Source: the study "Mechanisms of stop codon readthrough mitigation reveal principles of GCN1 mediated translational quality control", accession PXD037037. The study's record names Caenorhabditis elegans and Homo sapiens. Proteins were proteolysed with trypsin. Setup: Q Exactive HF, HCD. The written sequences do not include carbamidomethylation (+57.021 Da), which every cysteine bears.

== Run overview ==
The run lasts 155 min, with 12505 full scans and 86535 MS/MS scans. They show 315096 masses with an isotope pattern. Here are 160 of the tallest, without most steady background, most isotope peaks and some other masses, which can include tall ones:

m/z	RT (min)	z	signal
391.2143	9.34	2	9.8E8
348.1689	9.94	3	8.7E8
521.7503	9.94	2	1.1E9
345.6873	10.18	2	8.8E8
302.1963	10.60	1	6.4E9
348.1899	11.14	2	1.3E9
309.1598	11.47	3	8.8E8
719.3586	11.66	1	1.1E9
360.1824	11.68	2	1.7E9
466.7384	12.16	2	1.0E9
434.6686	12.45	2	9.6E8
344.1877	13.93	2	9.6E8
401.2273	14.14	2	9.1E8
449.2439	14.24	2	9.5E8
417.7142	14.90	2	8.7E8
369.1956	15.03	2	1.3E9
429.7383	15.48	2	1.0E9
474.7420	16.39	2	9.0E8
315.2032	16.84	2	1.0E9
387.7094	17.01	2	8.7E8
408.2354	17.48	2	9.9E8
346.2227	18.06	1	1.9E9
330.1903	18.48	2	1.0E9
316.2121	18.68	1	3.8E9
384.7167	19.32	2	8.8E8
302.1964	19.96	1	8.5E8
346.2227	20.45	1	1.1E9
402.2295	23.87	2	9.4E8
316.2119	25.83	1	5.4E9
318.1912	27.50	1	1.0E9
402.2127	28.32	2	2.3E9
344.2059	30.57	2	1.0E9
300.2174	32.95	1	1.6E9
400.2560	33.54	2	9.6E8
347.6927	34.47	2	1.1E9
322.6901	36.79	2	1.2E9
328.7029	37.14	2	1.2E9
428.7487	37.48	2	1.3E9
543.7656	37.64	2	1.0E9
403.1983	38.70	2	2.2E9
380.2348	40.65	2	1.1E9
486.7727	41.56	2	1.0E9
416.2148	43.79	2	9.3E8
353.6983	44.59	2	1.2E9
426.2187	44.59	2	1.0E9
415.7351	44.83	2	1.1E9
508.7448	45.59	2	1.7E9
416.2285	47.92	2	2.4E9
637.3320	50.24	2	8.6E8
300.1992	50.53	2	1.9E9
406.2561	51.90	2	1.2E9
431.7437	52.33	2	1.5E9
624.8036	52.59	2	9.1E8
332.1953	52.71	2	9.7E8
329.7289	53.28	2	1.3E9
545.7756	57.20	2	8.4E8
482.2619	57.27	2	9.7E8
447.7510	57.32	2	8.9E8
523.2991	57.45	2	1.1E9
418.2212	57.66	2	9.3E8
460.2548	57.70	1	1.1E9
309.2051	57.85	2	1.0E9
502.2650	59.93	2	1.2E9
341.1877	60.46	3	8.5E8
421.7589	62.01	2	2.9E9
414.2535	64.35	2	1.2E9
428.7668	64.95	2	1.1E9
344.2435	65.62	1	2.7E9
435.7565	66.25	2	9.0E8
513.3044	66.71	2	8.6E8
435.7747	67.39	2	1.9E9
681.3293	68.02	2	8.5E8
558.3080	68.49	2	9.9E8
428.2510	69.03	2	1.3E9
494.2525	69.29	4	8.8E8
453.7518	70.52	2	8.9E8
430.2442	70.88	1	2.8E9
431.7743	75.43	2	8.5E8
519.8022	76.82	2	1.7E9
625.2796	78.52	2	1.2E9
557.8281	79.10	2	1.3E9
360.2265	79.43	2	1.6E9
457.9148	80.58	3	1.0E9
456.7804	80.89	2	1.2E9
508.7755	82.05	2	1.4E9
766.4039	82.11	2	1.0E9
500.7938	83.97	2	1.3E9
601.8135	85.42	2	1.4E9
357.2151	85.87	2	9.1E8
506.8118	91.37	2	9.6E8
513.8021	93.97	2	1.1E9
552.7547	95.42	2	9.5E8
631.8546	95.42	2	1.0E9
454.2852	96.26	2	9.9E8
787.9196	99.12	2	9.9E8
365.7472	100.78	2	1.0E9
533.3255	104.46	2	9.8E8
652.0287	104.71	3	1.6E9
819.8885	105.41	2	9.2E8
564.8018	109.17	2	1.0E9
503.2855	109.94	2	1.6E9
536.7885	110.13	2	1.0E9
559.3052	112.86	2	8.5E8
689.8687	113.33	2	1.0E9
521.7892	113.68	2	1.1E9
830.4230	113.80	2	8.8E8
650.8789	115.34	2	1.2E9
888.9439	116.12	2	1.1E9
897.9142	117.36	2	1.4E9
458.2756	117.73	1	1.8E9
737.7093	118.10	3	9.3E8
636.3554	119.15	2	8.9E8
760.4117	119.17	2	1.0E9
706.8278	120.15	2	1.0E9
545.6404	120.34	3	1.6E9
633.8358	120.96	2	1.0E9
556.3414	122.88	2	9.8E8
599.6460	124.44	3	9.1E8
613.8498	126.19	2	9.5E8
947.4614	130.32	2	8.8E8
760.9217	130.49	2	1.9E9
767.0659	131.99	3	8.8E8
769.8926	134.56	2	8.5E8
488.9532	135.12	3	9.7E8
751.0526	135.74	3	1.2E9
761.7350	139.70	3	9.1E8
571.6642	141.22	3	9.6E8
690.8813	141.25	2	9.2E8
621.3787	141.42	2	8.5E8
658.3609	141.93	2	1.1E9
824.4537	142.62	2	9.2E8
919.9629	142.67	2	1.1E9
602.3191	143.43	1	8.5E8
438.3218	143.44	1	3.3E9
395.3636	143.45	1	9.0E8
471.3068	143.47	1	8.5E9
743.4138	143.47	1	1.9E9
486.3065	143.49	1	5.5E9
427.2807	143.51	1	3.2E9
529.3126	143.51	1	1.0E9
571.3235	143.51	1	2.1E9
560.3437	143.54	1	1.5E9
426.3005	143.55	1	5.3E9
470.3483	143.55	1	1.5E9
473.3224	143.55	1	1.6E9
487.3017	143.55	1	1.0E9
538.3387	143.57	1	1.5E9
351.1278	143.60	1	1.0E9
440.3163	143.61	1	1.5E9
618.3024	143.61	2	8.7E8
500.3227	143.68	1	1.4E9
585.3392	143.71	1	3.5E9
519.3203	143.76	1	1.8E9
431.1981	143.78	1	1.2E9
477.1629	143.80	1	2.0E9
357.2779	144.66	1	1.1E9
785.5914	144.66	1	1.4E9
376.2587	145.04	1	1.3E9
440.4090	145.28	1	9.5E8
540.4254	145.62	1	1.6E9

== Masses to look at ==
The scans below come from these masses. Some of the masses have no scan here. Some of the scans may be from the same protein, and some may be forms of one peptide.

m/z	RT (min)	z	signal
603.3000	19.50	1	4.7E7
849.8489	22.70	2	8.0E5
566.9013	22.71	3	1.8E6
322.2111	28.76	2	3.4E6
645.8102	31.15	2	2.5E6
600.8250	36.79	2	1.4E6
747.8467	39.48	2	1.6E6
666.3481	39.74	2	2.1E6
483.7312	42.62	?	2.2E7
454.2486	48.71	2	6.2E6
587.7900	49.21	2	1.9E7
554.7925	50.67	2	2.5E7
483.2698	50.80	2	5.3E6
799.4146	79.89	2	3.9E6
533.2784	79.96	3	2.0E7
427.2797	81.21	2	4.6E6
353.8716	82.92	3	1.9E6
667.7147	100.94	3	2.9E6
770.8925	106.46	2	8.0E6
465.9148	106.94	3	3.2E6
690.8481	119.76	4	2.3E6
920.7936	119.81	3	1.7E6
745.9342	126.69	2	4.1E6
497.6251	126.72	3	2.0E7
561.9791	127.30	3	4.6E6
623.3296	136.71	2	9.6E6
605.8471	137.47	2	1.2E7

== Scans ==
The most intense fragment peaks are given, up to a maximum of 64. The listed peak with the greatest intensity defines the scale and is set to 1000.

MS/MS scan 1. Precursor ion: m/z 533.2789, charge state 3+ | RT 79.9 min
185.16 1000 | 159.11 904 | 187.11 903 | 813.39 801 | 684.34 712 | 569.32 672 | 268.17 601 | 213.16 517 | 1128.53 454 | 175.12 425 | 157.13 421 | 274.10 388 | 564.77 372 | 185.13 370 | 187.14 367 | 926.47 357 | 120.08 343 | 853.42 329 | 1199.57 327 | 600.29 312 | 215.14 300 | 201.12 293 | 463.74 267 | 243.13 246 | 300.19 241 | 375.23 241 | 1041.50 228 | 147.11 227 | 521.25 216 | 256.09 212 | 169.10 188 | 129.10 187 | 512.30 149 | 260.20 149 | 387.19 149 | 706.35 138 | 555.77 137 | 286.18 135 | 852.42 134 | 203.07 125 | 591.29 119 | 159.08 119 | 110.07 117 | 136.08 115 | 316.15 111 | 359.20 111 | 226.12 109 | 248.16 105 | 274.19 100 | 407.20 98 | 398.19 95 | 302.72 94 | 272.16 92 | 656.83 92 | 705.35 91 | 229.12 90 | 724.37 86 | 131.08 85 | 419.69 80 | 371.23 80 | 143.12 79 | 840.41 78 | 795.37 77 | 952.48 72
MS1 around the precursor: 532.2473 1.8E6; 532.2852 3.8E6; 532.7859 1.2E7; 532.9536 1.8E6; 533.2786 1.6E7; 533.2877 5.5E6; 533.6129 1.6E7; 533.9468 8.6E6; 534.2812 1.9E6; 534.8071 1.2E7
Assignments: immonium H 110.07 | AS-28 internal 131.08 | LA-28 internal 157.13 | AS internal 159.08 | a2 159.11 | b2-18 169.10 | y1 175.12 | LA internal 185.13 | VL-28 internal 185.16 | b2 187.11 | TV internal 201.12 | SD internal 203.07 | VL internal 213.16 | LE-28 internal 215.14 | DL internal 229.12 | LE internal 243.13 | ASD-18 internal 256.09 | b3-18 268.17 | LAS internal 272.16 | ASD internal 274.10 | y2 274.19 | b3 286.18 | SVL internal 300.19 | SVLA internal 371.23 | y3 375.23 | LASD internal 387.19 | y7-18^2 398.19 | y7^2 407.20 | y8^2 463.74 | y4 512.30 | y9^2 521.25 | y10-18^2 555.77 | y10^2 564.77 | y5 569.32 | y11-18^2 591.29 | y11^2 600.29 | y12^2 656.83 | y6 684.34 | y7-18 795.37 | y7 813.39 | y8 926.47 | y9 1041.50 | y10 1128.53 | y11 1199.57
Peptide: VSVLASDLEDGHTVR
Confidence in the match: confident, 99%
Competing matches: nothing close

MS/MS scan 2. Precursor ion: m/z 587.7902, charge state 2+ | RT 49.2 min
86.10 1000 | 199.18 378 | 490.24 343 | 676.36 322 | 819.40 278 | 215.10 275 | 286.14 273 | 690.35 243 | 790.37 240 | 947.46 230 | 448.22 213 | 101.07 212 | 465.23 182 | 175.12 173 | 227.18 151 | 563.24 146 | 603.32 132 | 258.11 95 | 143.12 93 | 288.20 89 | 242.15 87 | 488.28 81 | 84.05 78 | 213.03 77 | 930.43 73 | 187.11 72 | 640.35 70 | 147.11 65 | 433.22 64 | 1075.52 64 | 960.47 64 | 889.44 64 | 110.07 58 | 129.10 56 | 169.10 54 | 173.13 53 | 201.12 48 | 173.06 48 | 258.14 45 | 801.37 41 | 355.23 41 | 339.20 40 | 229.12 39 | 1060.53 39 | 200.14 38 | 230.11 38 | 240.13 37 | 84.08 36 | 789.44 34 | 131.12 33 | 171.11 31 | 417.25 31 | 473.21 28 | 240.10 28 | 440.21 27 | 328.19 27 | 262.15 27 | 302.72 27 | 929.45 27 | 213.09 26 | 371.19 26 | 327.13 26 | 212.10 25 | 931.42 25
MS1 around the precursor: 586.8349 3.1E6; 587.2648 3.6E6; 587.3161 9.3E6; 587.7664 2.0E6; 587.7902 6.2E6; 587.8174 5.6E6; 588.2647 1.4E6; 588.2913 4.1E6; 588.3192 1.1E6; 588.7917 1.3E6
Assignments: immonium E-18 84.05 | immonium L/I 86.10 | y1 175.12 | a2 187.11 | b2 215.10 | a3 258.14 | b3 286.14 | y4 448.22 | y5 563.24 | y7 790.37 | y8 889.44 | y9 960.47
Peptide: VDAVNIDGSER
Confidence in the match: confident, 99%
Competing matches: nothing close

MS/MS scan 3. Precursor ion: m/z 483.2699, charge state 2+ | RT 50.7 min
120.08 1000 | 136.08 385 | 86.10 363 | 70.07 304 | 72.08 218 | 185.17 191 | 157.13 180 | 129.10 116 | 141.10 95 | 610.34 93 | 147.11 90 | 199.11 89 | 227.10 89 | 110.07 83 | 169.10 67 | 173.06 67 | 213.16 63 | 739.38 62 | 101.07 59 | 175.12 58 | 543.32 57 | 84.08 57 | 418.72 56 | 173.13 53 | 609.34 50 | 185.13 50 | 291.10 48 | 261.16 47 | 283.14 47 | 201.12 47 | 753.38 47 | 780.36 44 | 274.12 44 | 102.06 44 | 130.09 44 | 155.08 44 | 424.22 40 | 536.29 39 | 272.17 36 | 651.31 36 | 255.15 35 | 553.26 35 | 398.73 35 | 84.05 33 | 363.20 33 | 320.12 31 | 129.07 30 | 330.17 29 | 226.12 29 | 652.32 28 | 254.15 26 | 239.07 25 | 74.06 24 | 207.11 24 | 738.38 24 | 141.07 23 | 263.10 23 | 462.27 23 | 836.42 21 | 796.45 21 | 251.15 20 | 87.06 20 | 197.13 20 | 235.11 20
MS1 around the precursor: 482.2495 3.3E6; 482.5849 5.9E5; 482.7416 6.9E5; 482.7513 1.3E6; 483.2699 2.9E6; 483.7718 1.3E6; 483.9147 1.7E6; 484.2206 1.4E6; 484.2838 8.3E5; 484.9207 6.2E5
Assignments: immonium V 72.08 | immonium T 74.06 | immonium E-18 84.05 | immonium K-17 84.08 | immonium L/I 86.10 | immonium N 87.06 | immonium E 102.06 | y1-18 129.10 | y1-17 130.09 | immonium Y 136.08 | y1 147.11 | a2 185.17 | b2 213.16 | y2 261.16 | TVE internal 330.17 | y3 424.22 | y4 553.26 | y6 753.38
Peptide: VLTVEYNK
Confidence in the match: confident, 99%
Competing matches: nothing close

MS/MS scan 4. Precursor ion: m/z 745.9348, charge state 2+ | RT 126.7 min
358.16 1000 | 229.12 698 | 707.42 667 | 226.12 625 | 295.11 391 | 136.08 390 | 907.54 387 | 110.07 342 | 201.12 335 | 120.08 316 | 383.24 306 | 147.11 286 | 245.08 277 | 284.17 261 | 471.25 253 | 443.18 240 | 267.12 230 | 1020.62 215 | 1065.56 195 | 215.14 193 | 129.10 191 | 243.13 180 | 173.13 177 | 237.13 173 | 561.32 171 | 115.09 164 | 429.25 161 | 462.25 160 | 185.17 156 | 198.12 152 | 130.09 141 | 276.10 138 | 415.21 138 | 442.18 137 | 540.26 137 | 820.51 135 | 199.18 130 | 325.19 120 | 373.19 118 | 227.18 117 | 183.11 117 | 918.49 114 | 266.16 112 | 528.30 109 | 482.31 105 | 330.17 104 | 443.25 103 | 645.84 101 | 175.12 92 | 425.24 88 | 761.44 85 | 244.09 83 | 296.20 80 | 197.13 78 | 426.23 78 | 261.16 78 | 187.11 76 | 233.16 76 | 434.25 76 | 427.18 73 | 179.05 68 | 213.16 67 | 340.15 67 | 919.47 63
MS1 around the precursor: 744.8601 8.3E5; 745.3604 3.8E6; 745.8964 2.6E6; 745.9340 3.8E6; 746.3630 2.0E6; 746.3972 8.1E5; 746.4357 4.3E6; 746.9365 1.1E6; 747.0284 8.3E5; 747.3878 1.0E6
Assignments: immonium H 110.07 | y1-18 129.10 | y1-17 130.09 | y1 147.11 | a2 201.12 | b2 229.12 | PQV internal 325.19 | a3 330.17 | b3-18 340.15 | b3 358.16 | y3 383.24 | a4 443.25 | PQVH internal 462.25 | b4 471.25 | y4 482.31 | PQVHV internal 561.32 | y6 707.42 | y7 820.51 | y8 907.54 | y9 1020.62
Peptide: LDELLSLPQVHVK
Confidence in the match: probable, 90%
Competing matches: LDELLSLPQVVHK - unlikely, 5%

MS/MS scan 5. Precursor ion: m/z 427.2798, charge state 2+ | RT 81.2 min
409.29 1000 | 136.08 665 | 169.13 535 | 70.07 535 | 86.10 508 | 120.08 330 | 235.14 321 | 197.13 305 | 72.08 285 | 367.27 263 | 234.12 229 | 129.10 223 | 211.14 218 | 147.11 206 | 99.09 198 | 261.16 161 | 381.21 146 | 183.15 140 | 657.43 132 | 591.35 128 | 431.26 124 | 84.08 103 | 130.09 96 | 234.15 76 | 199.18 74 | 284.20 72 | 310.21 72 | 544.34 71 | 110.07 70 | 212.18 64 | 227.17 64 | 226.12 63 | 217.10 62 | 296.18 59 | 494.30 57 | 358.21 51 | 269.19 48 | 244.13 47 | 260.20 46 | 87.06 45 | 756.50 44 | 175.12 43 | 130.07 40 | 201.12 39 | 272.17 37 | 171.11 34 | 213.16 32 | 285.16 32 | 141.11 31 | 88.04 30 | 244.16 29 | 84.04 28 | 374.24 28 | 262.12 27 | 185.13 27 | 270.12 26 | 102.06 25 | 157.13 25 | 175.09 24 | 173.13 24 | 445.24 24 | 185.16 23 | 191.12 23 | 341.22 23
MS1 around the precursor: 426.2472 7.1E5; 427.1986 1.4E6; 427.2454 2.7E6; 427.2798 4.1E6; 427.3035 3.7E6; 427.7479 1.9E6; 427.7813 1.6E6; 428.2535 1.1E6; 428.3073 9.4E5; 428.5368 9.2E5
Assignments: no ion series assigned
Peptide: not identified

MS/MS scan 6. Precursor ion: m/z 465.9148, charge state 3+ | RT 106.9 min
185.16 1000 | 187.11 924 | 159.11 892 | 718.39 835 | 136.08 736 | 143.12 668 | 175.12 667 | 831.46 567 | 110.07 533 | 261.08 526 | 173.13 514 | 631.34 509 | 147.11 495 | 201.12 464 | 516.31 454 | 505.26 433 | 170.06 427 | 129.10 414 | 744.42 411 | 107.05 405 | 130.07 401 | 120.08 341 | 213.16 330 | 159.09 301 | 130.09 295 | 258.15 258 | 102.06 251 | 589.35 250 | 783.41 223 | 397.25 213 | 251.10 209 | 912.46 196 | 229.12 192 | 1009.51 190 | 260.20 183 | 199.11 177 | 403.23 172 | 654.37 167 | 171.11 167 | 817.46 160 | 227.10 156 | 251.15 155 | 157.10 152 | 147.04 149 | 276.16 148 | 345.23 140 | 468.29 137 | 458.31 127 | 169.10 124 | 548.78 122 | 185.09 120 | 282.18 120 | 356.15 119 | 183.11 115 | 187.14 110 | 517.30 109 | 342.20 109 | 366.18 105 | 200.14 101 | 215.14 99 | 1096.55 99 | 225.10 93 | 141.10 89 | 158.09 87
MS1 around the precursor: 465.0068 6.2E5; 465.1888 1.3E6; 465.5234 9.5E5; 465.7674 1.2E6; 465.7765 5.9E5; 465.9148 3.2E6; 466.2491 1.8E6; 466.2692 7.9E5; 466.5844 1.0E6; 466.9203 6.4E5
Assignments: immonium E 102.06 | immonium H 110.07 | y1-18 129.10 | y1-17 130.09 | y1 147.11 | immonium W 159.09 | a2 173.13 | b2-18 183.11 | b2 201.12 | y2 260.20 | b3-18 282.18 | PEE internal 356.15 | y3 397.25 | y4 468.29 | y8^2 505.26 | y9^2 548.78 | y5 654.37 | y6 783.41 | y7 912.46 | y8 1009.51 | y9 1096.55
Peptide: LSVSPEEWAHLK
Confidence in the match: confident, 99%
Competing matches: nothing close
Likely interfering peptide: LVEMLGLR (2+, m/z 465.78): y1 175.12 | b2 213.16 | b3 342.20 | y3 345.23 | y4 458.31 | y5 589.35 | y6 718.39 | y7 817.46

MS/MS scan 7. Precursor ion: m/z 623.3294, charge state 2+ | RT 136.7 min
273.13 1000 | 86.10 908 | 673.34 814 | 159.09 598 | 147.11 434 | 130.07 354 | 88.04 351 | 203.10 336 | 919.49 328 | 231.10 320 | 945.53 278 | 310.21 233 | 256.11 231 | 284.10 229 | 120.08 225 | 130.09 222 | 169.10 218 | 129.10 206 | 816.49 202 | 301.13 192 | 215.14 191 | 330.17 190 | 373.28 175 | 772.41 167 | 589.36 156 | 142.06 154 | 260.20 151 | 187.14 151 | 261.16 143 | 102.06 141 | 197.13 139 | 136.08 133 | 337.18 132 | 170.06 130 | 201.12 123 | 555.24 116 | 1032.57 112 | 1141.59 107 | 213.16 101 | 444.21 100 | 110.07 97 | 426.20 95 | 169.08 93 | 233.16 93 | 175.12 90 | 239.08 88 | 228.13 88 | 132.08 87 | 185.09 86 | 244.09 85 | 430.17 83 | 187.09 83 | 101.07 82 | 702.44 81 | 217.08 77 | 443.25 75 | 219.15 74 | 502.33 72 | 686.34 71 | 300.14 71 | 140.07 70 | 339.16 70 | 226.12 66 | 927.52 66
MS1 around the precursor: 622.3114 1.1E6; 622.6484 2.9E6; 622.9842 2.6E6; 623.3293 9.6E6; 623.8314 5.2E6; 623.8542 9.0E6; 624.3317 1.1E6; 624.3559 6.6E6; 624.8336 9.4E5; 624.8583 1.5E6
Assignments: immonium L/I 86.10 | immonium E 102.06 | y1-18 129.10 | y1-17 130.09 | y1 147.11 | immonium W 159.09 | y2 260.20 | a2 273.13 | b2-17 284.10 | b2 301.13 | LSE internal 330.17 | y3 373.28 | b3 430.17 | ENLS internal 444.21 | y4 502.33 | y5 589.36 | y6 702.44 | y7 816.49 | y8-18 927.52 | y8 945.53
Peptide: NWENLSELIK
Confidence in the match: confident, 99%
Competing matches: nothing close
Likely interfering peptide: LTIFVPQICR (2+, m/z 623.85): y1 175.12 | b2 215.14 | y5 673.34 | y6 772.41 | y7 919.49 | y8 1032.57

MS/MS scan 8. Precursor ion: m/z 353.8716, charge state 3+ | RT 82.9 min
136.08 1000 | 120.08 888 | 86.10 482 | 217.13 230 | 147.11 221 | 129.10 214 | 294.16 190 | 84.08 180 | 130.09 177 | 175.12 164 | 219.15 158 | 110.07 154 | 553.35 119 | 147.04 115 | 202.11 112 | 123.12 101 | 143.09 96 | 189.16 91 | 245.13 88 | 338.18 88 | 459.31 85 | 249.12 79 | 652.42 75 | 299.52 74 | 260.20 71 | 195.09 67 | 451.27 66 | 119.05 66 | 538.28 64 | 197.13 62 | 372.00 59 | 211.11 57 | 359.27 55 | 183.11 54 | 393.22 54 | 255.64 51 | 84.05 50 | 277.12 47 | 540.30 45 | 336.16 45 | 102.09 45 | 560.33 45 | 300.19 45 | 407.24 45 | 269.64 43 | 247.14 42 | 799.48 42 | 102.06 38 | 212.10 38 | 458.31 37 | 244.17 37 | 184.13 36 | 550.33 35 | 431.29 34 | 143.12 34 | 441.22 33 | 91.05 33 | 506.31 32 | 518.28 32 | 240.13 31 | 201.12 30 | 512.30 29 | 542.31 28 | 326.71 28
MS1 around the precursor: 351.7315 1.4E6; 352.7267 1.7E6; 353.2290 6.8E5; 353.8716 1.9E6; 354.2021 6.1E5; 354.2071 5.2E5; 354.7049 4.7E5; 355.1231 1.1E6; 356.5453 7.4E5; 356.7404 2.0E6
Assignments: immonium K-17 84.08 | immonium L/I 86.10 | immonium H 110.07 | immonium F 120.08 | y1-18 129.10 | y1-17 130.09 | immonium Y 136.08 | y1 147.11 | GH internal 195.09 | PF-28 internal 217.13 | FV-28 internal 219.15 | PF internal 245.13 | FV internal 247.14 | y2 260.20 | VGH internal 294.16 | y8^3 299.52 | y6^2 326.71 | y3 359.27 | VGHV internal 393.22 | GHVL internal 407.24 | FVGH internal 441.22 | PFVGH internal 538.28 | y5 553.35 | y6 652.42 | y7 799.48
Peptide: YPFVGHVLK
Confidence in the match: confident, 99%
Competing matches: nothing close

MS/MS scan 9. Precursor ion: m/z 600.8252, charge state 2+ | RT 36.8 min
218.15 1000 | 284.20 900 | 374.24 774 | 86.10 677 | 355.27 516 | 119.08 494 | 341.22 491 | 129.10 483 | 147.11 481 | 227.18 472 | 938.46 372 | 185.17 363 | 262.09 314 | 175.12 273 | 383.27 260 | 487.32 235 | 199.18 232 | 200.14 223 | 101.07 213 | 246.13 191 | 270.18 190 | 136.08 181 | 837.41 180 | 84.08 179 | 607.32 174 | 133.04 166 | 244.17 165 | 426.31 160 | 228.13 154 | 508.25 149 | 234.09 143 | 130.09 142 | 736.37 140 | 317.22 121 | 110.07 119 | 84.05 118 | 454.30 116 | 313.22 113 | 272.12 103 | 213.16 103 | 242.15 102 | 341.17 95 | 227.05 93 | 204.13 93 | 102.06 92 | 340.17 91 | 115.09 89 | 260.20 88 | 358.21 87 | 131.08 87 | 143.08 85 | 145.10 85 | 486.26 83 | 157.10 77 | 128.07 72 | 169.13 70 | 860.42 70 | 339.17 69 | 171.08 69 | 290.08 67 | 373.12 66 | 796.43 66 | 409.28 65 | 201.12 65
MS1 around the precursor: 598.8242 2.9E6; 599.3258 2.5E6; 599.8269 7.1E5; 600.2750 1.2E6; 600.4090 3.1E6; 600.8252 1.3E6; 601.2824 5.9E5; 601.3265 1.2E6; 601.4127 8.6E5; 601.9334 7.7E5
Assignments: immonium Q-17 84.05 | immonium K-17 84.08 | immonium L/I 86.10 | immonium Q 101.07 | y1-18 129.10 | y1-17 130.09 | y1 147.11 | a2 185.17 | b2 213.16 | y2 244.17 | a3 313.22 | b3 341.22 | y3 358.21 | y4 486.26 | y7-64 796.43 | y7 860.42
Peptide: VIQNM(+15.99)IQNPK
Confidence in the match: confident, 99%
Competing matches: nothing close
Likely interfering peptide: TCTTEVTMTR (2+, m/z 600.27): y1 175.12 | b2 262.09 | y4 508.25 | y5 607.32 | y6 736.37 | y7 837.41 | y8 938.46

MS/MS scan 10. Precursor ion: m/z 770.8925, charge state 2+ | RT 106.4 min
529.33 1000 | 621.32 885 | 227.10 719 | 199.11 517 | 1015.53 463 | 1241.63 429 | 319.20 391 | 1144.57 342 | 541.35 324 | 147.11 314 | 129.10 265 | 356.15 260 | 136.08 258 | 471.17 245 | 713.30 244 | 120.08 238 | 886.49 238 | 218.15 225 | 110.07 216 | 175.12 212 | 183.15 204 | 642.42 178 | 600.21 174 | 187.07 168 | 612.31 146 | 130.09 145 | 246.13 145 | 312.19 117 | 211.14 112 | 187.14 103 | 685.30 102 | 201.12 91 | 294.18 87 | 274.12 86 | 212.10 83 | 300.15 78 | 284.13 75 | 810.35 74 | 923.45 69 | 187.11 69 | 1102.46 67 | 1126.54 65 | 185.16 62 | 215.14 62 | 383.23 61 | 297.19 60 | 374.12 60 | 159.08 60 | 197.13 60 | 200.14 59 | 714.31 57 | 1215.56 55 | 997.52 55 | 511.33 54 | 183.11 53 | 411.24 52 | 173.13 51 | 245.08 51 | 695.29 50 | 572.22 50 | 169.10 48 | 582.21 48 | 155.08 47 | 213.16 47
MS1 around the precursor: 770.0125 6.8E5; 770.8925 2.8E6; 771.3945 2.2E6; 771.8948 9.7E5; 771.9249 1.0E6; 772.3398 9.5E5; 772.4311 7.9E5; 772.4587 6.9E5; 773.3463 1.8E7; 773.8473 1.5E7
Assignments: y1-18 129.10 | y1-17 130.09 | y1 147.11 | a2 159.08 | IP-28 internal 183.15 | b2 187.07 | IT-28 internal 187.14 | IT-18 internal 197.13 | PE-28 internal 199.11 | y2-18 200.14 | y2-17 201.12 | IP internal 211.14 | IT internal 215.14 | y2 218.15 | PE internal 227.10 | ED internal 245.08 | PIT-18 internal 294.18 | b3 300.15 | PIT internal 312.19 | y3 319.20 | PEE internal 356.15 | EED internal 374.12 | PITA internal 383.23 | PEED internal 471.17 | y5-18 511.33 | y5 529.33 | PEEDE internal 600.21 | y11-18^2 612.31 | y11^2 621.32 | y6 642.42 | PEEDEL internal 713.30 | y8 886.49 | y9-18 997.52 | y9 1015.53 | y10 1144.57 | y11 1241.63
Peptide: ADIPEEDELPITAK
Confidence in the match: confident, 99%
Competing matches: nothing close

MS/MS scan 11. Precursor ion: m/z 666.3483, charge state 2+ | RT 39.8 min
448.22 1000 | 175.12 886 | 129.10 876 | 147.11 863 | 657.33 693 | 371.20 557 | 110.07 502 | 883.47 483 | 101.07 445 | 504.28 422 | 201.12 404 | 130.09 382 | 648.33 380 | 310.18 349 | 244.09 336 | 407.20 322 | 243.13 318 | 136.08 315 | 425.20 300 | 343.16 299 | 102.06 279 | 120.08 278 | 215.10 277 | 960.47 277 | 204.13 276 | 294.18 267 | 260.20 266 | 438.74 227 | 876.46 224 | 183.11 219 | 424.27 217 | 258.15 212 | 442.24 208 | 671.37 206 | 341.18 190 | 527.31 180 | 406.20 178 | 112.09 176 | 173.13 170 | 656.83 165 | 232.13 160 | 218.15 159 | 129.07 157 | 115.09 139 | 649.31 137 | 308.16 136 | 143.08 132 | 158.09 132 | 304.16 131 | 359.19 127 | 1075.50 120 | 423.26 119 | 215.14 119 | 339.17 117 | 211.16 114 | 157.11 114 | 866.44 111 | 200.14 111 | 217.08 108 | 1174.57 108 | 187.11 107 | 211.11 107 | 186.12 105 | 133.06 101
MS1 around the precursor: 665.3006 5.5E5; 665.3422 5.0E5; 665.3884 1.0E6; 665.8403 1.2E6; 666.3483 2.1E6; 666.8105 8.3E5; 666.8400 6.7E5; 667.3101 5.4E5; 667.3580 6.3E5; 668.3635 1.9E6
Assignments: immonium E 102.06 | immonium R-17 112.09 | y1-18 157.11 | y1-17 158.09 | y1 175.12 | y2 304.16 | NID internal 343.16 | b3 371.20 | y4 448.22 | p-18^2 656.83 | p-17^2 657.33 | b8-17 866.44 | b8 883.47 | y9 960.47 | y10 1075.50 | y11 1174.57
Peptide: RVDAVNIDGSER isolated at M+1
Confidence in the match: probable, 90%
Competing matches: nothing close

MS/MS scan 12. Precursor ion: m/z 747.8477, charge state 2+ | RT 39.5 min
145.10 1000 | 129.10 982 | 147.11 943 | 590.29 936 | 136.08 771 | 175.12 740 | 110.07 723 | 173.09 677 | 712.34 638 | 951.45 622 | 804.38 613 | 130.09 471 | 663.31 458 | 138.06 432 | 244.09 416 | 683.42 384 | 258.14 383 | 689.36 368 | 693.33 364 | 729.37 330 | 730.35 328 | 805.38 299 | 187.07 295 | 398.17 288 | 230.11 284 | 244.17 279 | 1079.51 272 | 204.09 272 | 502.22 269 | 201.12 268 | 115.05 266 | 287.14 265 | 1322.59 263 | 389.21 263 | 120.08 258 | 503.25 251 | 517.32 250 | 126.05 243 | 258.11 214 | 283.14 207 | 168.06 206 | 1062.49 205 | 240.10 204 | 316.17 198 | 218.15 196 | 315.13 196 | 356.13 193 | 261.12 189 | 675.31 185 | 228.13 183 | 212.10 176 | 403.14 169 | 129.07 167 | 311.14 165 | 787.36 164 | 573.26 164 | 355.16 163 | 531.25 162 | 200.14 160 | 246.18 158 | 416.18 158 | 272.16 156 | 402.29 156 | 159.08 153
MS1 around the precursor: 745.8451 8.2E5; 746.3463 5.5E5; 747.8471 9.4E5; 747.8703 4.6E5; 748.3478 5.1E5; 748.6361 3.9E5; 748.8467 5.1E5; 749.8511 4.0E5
Assignments: GG internal 115.05 | immonium F 120.08 | AG internal 129.07 | y1-18 129.10 | y1-17 130.09 | a2 145.10 | y1 147.11 | GE-28 internal 159.08 | b2 173.09 | GE internal 187.07 | b3-18 212.10 | b3 230.11 | EQ-18 internal 240.10 | GGE internal 244.09 | EQ internal 258.11 | y2-17 258.14 | b4 287.14 | GEQ internal 315.13 | y3 389.21 | b5-18 398.17 | b5 416.18 | y4 503.25 | y9-18^2 531.25 | y5-17 573.26 | y5 590.29 | y6 689.36 | y7-17 787.36 | y7 804.38 | y8 951.45 | y9-17 1062.49 | y9 1079.51 | y12 1322.59
Peptide: TAGGEQFDVSNNQK
Confidence in the match: confident, 99%
Competing matches: nothing close

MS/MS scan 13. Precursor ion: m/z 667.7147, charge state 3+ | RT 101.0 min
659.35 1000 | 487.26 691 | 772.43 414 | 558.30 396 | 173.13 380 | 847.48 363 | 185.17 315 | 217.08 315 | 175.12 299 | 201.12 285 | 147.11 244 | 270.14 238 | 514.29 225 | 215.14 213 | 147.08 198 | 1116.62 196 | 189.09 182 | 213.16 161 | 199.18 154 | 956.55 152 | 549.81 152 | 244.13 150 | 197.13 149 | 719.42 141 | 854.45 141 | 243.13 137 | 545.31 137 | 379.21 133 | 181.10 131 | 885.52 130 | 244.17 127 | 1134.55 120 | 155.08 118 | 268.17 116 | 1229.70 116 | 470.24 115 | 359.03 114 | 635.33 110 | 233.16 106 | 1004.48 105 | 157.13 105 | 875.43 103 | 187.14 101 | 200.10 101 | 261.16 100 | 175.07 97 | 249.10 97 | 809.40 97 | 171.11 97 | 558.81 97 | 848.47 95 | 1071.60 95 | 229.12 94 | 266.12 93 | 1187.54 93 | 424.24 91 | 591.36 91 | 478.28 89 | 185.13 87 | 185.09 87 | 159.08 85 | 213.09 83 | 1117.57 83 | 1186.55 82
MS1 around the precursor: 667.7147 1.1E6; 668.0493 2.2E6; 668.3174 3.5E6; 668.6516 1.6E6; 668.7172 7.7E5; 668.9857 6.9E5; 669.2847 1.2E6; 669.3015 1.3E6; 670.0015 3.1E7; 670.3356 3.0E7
Assignments: AL-28 internal 157.13 | SA internal 159.08 | VA internal 171.11 | y1 175.12 | PS internal 185.09 | AL internal 185.13 | a2 185.17 | IT-28 internal 187.14 | IT-18 internal 197.13 | b2 213.16 | IT internal 215.14 | y5^2 244.13 | AGH internal 266.12 | PTA internal 270.14 | HLQ internal 379.21 | b8^2 424.24 | y5-17 470.24 | b5 478.28 | y5 487.26 | b10-18^2 514.29 | b11-18^2 549.81 | y6 558.30 | b11^2 558.81 | b6 591.36 | y7 659.35 | b7 719.42 | y8 772.43 | b8 847.48 | y9 885.52 | y10 956.55 | b11 1116.62 | b12 1229.70
Peptide: IVAGHLQQPTALITAPSAGR
Confidence in the match: confident, 99%
Competing matches: nothing close

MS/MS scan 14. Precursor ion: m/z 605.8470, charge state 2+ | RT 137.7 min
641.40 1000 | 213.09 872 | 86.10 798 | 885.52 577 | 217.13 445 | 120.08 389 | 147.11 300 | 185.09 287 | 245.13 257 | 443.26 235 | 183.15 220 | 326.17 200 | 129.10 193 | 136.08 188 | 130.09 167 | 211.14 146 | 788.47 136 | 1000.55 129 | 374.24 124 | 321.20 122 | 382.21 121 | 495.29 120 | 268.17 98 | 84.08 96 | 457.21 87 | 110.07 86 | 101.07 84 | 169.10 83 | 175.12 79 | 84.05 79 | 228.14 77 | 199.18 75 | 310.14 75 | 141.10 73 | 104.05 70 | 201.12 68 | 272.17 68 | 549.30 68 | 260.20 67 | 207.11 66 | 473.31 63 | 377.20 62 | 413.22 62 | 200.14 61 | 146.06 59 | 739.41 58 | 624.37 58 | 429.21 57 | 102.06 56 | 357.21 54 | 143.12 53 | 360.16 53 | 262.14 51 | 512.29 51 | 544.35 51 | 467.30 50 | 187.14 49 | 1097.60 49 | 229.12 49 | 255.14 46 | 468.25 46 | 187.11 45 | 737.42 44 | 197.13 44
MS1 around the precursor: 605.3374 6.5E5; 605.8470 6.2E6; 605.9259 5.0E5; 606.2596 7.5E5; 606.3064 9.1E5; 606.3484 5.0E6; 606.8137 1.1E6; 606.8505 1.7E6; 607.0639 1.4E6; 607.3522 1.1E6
Assignments: immonium K-17 84.08 | immonium L/I 86.10 | immonium F 120.08 | y1-18 129.10 | y1-17 130.09 | PA-28 internal 141.10 | y1 147.11 | PA internal 169.10 | a2 183.15 | PD-28 internal 185.09 | NL-28 internal 200.14 | b2 211.14 | PD internal 213.09 | PF-28 internal 217.13 | NL internal 228.14 | PF internal 245.13 | y2 260.20 | PAV internal 268.17 | PDP internal 310.14 | y6^2 321.20 | b3 326.17 | y3-17 357.21 | DPF internal 360.16 | y3 374.24 | PAVN internal 382.21 | PFPA internal 413.22 | y8^2 443.26 | PDPF internal 457.21 | y4 473.31 | PAVNL internal 495.29 | PFPAV internal 512.29 | y5 544.35 | y10^2 549.30 | y6-17 624.37 | y6 641.40 | y7 788.47 | y8 885.52 | y9 1000.55 | y10 1097.60
Peptide: LPDPFPAVNLK
Confidence in the match: confident, 99%
Competing matches: nothing close

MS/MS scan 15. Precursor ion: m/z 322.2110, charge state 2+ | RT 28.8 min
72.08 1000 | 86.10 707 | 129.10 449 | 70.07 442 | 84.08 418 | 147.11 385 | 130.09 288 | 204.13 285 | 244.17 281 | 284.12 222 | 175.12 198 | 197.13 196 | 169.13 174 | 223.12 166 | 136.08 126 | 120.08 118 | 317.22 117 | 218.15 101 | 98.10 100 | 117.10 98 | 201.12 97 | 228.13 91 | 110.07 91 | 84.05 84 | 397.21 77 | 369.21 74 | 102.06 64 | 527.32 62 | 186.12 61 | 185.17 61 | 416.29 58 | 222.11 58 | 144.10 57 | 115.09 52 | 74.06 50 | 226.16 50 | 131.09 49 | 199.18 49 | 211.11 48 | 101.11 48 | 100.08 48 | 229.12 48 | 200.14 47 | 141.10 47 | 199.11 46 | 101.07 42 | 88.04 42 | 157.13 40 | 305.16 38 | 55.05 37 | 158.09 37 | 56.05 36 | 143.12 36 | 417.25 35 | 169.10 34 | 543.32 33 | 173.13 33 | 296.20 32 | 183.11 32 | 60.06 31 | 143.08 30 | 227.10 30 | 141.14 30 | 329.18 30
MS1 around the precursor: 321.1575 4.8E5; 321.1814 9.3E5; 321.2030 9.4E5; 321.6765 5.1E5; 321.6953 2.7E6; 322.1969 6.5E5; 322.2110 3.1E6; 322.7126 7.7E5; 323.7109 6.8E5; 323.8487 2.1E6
Assignments: no ion series assigned
Peptide: none found

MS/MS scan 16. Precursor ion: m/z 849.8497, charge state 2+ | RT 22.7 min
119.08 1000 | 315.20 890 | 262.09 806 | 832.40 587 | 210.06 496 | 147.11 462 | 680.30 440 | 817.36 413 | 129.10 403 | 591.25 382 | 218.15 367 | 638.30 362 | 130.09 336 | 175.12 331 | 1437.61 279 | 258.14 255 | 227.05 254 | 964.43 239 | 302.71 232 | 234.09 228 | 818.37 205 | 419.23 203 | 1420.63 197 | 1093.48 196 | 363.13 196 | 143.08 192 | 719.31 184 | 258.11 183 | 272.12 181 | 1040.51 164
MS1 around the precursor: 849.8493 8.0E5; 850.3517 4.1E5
Assignments: y1-18 129.10 | y1-17 130.09 | y1 147.11 | y2 218.15 | a2 234.09 | QE internal 258.11 | b2 262.09 | b3 363.13 | y4 419.23 | y6 680.30 | y12^2 719.31 | y7 817.36 | y8 964.43 | y9 1093.48 | y12 1437.61
Peptide: TCTDQEFHCTSNAK
Confidence in the match: confident, 99%
Competing matches: nothing close

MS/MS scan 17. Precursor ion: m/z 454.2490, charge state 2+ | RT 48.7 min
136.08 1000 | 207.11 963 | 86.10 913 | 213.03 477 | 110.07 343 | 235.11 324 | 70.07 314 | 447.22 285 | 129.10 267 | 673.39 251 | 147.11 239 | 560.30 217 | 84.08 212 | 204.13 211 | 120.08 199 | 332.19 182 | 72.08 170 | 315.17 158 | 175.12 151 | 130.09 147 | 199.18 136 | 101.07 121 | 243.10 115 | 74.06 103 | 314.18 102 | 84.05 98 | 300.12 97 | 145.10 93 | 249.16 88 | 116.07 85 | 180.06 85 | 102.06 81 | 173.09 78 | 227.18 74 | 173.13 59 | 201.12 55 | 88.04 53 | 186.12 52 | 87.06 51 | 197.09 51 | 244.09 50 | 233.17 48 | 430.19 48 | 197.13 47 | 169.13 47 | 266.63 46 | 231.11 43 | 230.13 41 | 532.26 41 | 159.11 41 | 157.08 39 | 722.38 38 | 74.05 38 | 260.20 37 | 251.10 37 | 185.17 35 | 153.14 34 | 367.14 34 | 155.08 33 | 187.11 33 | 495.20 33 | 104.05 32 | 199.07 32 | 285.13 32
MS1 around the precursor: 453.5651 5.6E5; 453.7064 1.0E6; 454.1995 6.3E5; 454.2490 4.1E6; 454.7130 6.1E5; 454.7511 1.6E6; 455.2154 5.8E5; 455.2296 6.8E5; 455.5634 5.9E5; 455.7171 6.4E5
Assignments: immonium Q-17 84.05 | immonium K-17 84.08 | immonium L/I 86.10 | immonium D 88.04 | immonium Q 101.07 | y1-18 129.10 | y1-17 130.09 | immonium Y 136.08 | y1 147.11 | y2-18 186.12 | y2-17 187.11 | LI-28 internal 199.18 | y2 204.13 | a2 207.11 | LI internal 227.18 | b2 235.11 | DQ internal 244.09 | y3-18 314.18 | y3-17 315.17 | y3 332.19 | y4-17 430.19 | y4 447.22 | y5 560.30 | y6 673.39
Peptide: AYLIDQGK
Confidence in the match: confident, 99%
Competing matches: nothing close

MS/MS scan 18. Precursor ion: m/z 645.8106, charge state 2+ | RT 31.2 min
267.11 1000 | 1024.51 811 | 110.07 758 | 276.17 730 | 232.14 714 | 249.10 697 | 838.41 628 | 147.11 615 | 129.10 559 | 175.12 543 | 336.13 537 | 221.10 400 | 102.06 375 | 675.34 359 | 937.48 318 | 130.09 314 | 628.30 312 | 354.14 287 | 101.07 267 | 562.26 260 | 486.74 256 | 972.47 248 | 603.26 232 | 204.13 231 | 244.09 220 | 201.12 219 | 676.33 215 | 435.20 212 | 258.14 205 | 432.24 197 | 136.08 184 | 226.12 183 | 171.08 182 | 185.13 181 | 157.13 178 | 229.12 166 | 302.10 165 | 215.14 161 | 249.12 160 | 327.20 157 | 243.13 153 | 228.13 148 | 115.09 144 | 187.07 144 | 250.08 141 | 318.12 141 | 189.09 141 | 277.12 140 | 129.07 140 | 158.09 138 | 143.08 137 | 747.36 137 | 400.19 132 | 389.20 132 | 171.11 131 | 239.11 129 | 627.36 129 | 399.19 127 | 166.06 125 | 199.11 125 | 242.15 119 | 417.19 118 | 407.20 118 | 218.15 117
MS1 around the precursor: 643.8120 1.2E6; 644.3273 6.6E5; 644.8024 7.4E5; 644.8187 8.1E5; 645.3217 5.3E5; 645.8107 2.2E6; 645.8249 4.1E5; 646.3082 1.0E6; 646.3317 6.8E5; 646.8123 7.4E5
Assignments: a1 102.06 | immonium H 110.07 | immonium Y 136.08 | y1-17 158.09 | y1 175.12 | LT internal 215.14 | y2 232.14 | a2 239.11 | b2-18 249.10 | b2 267.11 | b3-18 336.13 | b3 354.14 | b4-18 435.20 | y5 562.26 | y6 675.34 | y7 838.41 | y8 937.48 | y9 1024.51
Peptide: EHSVYLTNDGR
Confidence in the match: confident, 99%
Competing matches: nothing close

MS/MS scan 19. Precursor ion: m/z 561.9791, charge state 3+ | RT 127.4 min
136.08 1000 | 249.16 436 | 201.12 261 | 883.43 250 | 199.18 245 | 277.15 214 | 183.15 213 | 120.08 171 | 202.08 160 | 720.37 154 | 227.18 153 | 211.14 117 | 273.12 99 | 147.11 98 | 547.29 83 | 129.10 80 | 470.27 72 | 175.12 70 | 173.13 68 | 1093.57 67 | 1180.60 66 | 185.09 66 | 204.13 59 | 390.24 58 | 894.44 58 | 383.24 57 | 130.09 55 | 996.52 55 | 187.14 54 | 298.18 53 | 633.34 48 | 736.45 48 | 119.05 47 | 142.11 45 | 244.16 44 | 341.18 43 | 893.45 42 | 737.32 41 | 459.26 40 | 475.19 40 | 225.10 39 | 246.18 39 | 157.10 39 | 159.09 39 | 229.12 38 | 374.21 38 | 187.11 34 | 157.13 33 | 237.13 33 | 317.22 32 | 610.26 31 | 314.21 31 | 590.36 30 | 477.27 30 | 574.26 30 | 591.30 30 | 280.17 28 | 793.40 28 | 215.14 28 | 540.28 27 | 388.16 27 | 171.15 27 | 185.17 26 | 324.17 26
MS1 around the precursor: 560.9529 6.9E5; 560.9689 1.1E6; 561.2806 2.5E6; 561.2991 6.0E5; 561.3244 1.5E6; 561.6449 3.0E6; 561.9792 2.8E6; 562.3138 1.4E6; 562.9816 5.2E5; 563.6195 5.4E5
Assignments: y1-18 129.10 | y1-17 130.09 | immonium Y 136.08 | y1 147.11 | SP-28 internal 157.10 | IS-28 internal 173.13 | PI-28 internal 183.15 | SP internal 185.09 | LI-28 internal 199.18 | IS internal 201.12 | PI internal 211.14 | SH internal 225.10 | LI internal 227.18 | HV internal 237.13 | y2 246.18 | a2 249.16 | b2 277.15 | ISP-18 internal 280.17 | ISP internal 298.18 | IIS internal 314.21 | SHV internal 324.17 | PIY internal 374.21 | y3 383.24 | YSH internal 388.16 | b3 390.24 | y4 470.27 | SYSH internal 475.19 | y9^2 547.29 | b5 590.36 | y5 633.34 | y6 720.37 | y7 883.43 | y8 996.52 | y9 1093.57 | y10 1180.60
Peptide: YLIISPIYSYSHVK isolated at M+1
Confidence in the match: confident, 99%
Competing matches: nothing close

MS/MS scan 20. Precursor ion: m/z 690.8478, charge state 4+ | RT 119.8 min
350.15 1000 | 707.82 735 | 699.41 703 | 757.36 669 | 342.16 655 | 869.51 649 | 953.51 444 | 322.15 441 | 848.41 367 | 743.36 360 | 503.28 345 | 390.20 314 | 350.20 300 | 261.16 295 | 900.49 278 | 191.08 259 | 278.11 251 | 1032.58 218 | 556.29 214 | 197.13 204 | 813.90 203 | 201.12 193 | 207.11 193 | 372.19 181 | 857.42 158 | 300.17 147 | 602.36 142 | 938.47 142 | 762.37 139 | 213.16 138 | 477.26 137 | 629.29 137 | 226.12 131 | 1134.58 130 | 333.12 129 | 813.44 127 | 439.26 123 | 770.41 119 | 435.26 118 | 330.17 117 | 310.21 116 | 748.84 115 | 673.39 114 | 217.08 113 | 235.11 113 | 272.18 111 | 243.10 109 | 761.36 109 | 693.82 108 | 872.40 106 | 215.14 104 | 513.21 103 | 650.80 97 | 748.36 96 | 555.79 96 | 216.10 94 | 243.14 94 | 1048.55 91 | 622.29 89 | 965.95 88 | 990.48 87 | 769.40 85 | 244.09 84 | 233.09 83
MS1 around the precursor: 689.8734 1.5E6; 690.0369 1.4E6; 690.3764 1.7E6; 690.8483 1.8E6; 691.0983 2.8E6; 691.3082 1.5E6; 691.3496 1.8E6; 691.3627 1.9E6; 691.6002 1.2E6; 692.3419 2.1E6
Assignments: PV internal 197.13 | IS internal 201.12 | SF-28 internal 207.11 | VI internal 213.16 | NE-28 internal 216.10 | b2-17 226.12 | SF internal 235.11 | y4-18^2 243.14 | NE internal 244.09 | y2 261.16 | PVL internal 310.21 | y6^2 350.20 | b3 372.19 | y3 390.20 | y4 503.28 | y5 602.36 | b12^2 622.29 | b6 629.29 | b13^2 650.80 | y6 699.41 | b14^2 707.82 | b15-18^2 748.36 | b15-17^2 748.84 | b15^2 757.36 | y7 813.44 | b16^2 813.90 | b17-18^2 848.41 | b17^2 857.42 | b9 872.40 | y8 900.49 | b19-17^2 965.95 | y10 1134.58
Peptide: KNEAADGSVSFHGNVISFSNPVLENK
Confidence in the match: confident, 99%
Competing matches: nothing close

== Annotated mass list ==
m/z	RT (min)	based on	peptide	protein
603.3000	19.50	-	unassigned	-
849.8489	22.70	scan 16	TCTDQEFHCTSNAK	lrp-1
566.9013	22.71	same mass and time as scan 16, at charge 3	TCTDQEFHCTSNAK	lrp-1
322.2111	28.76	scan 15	unassigned	-
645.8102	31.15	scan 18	EHSVYLTNDGR	got-2.1
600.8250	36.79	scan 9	VIQNM(+15.99)IQNPK	ugt-7
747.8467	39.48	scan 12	TAGGEQFDVSNNQK	usp-48
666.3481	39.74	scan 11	RVDAVNIDGSER isolated at M+1	lrp-1
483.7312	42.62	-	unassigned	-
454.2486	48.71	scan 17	AYLIDQGK	lrp-1
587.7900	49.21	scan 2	VDAVNIDGSER	lrp-1
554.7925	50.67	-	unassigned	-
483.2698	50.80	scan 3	VLTVEYNK	Methyltransf_11 domain-containing protein (Q94259)
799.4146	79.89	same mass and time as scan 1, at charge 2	VSVLASDLEDGHTVR	lrp-1
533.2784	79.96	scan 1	VSVLASDLEDGHTVR	lrp-1
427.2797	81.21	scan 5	unassigned	-
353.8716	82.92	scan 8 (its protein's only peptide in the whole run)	YPFVGHVLK	K10D2.5 (rests on one peptide)
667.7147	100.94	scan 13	IVAGHLQQPTALITAPSAGR	lrp-1
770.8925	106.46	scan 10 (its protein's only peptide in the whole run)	ADIPEEDELPITAK	T09A5.5 (rests on one peptide)
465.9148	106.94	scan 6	LSVSPEEWAHLK	usp-48
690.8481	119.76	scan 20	KNEAADGSVSFHGNVISFSNPVLENK	lrp-1
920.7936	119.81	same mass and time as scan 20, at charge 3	KNEAADGSVSFHGNVISFSNPVLENK	lrp-1
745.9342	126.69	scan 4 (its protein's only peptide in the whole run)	LDELLSLPQVHVK	5'-nucleotidase (Q95ZJ9) (rests on one peptide)
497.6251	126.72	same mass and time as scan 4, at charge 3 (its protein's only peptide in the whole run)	LDELLSLPQVHVK	5'-nucleotidase (Q95ZJ9) (rests on one peptide)
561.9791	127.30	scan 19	YLIISPIYSYSHVK isolated at M+1	ugt-7
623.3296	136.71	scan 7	NWENLSELIK	Methyltransf_11 domain-containing protein (Q94259)
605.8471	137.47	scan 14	LPDPFPAVNLK	Methyltransf_11 domain-containing protein (Q94259)

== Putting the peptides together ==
- Scans 1, 2, 11, 13, 16, 17 and 20: 7 peptides of Low-density lipoprotein receptor-related protein (lrp-1, Q04833). These scans cover residues 3048-3061, 3356-3363, 4325-4344, 4399-4410, 4451-4465 and 4605-4630 of its 4753 residues.
- Scans 3, 7 and 14: 3 peptides of Methyltransf_11 domain-containing protein (CELE_K04A8.1, Q94259). These scans cover residues 50-60, 163-172 and 226-233 of its 376 residues.
- Scans 6 and 12: 2 peptides of Ubiquitin carboxyl-terminal hydrolase usp-48 (usp-48, G5ECC7). These scans cover residues 944-955 and 1202-1215 of its 1264 residues.
- Scans 9 and 19: 2 peptides of glucuronosyltransferase (ugt-7, O16243). These scans cover residues 18-31 and 433-442 of its 530 residues.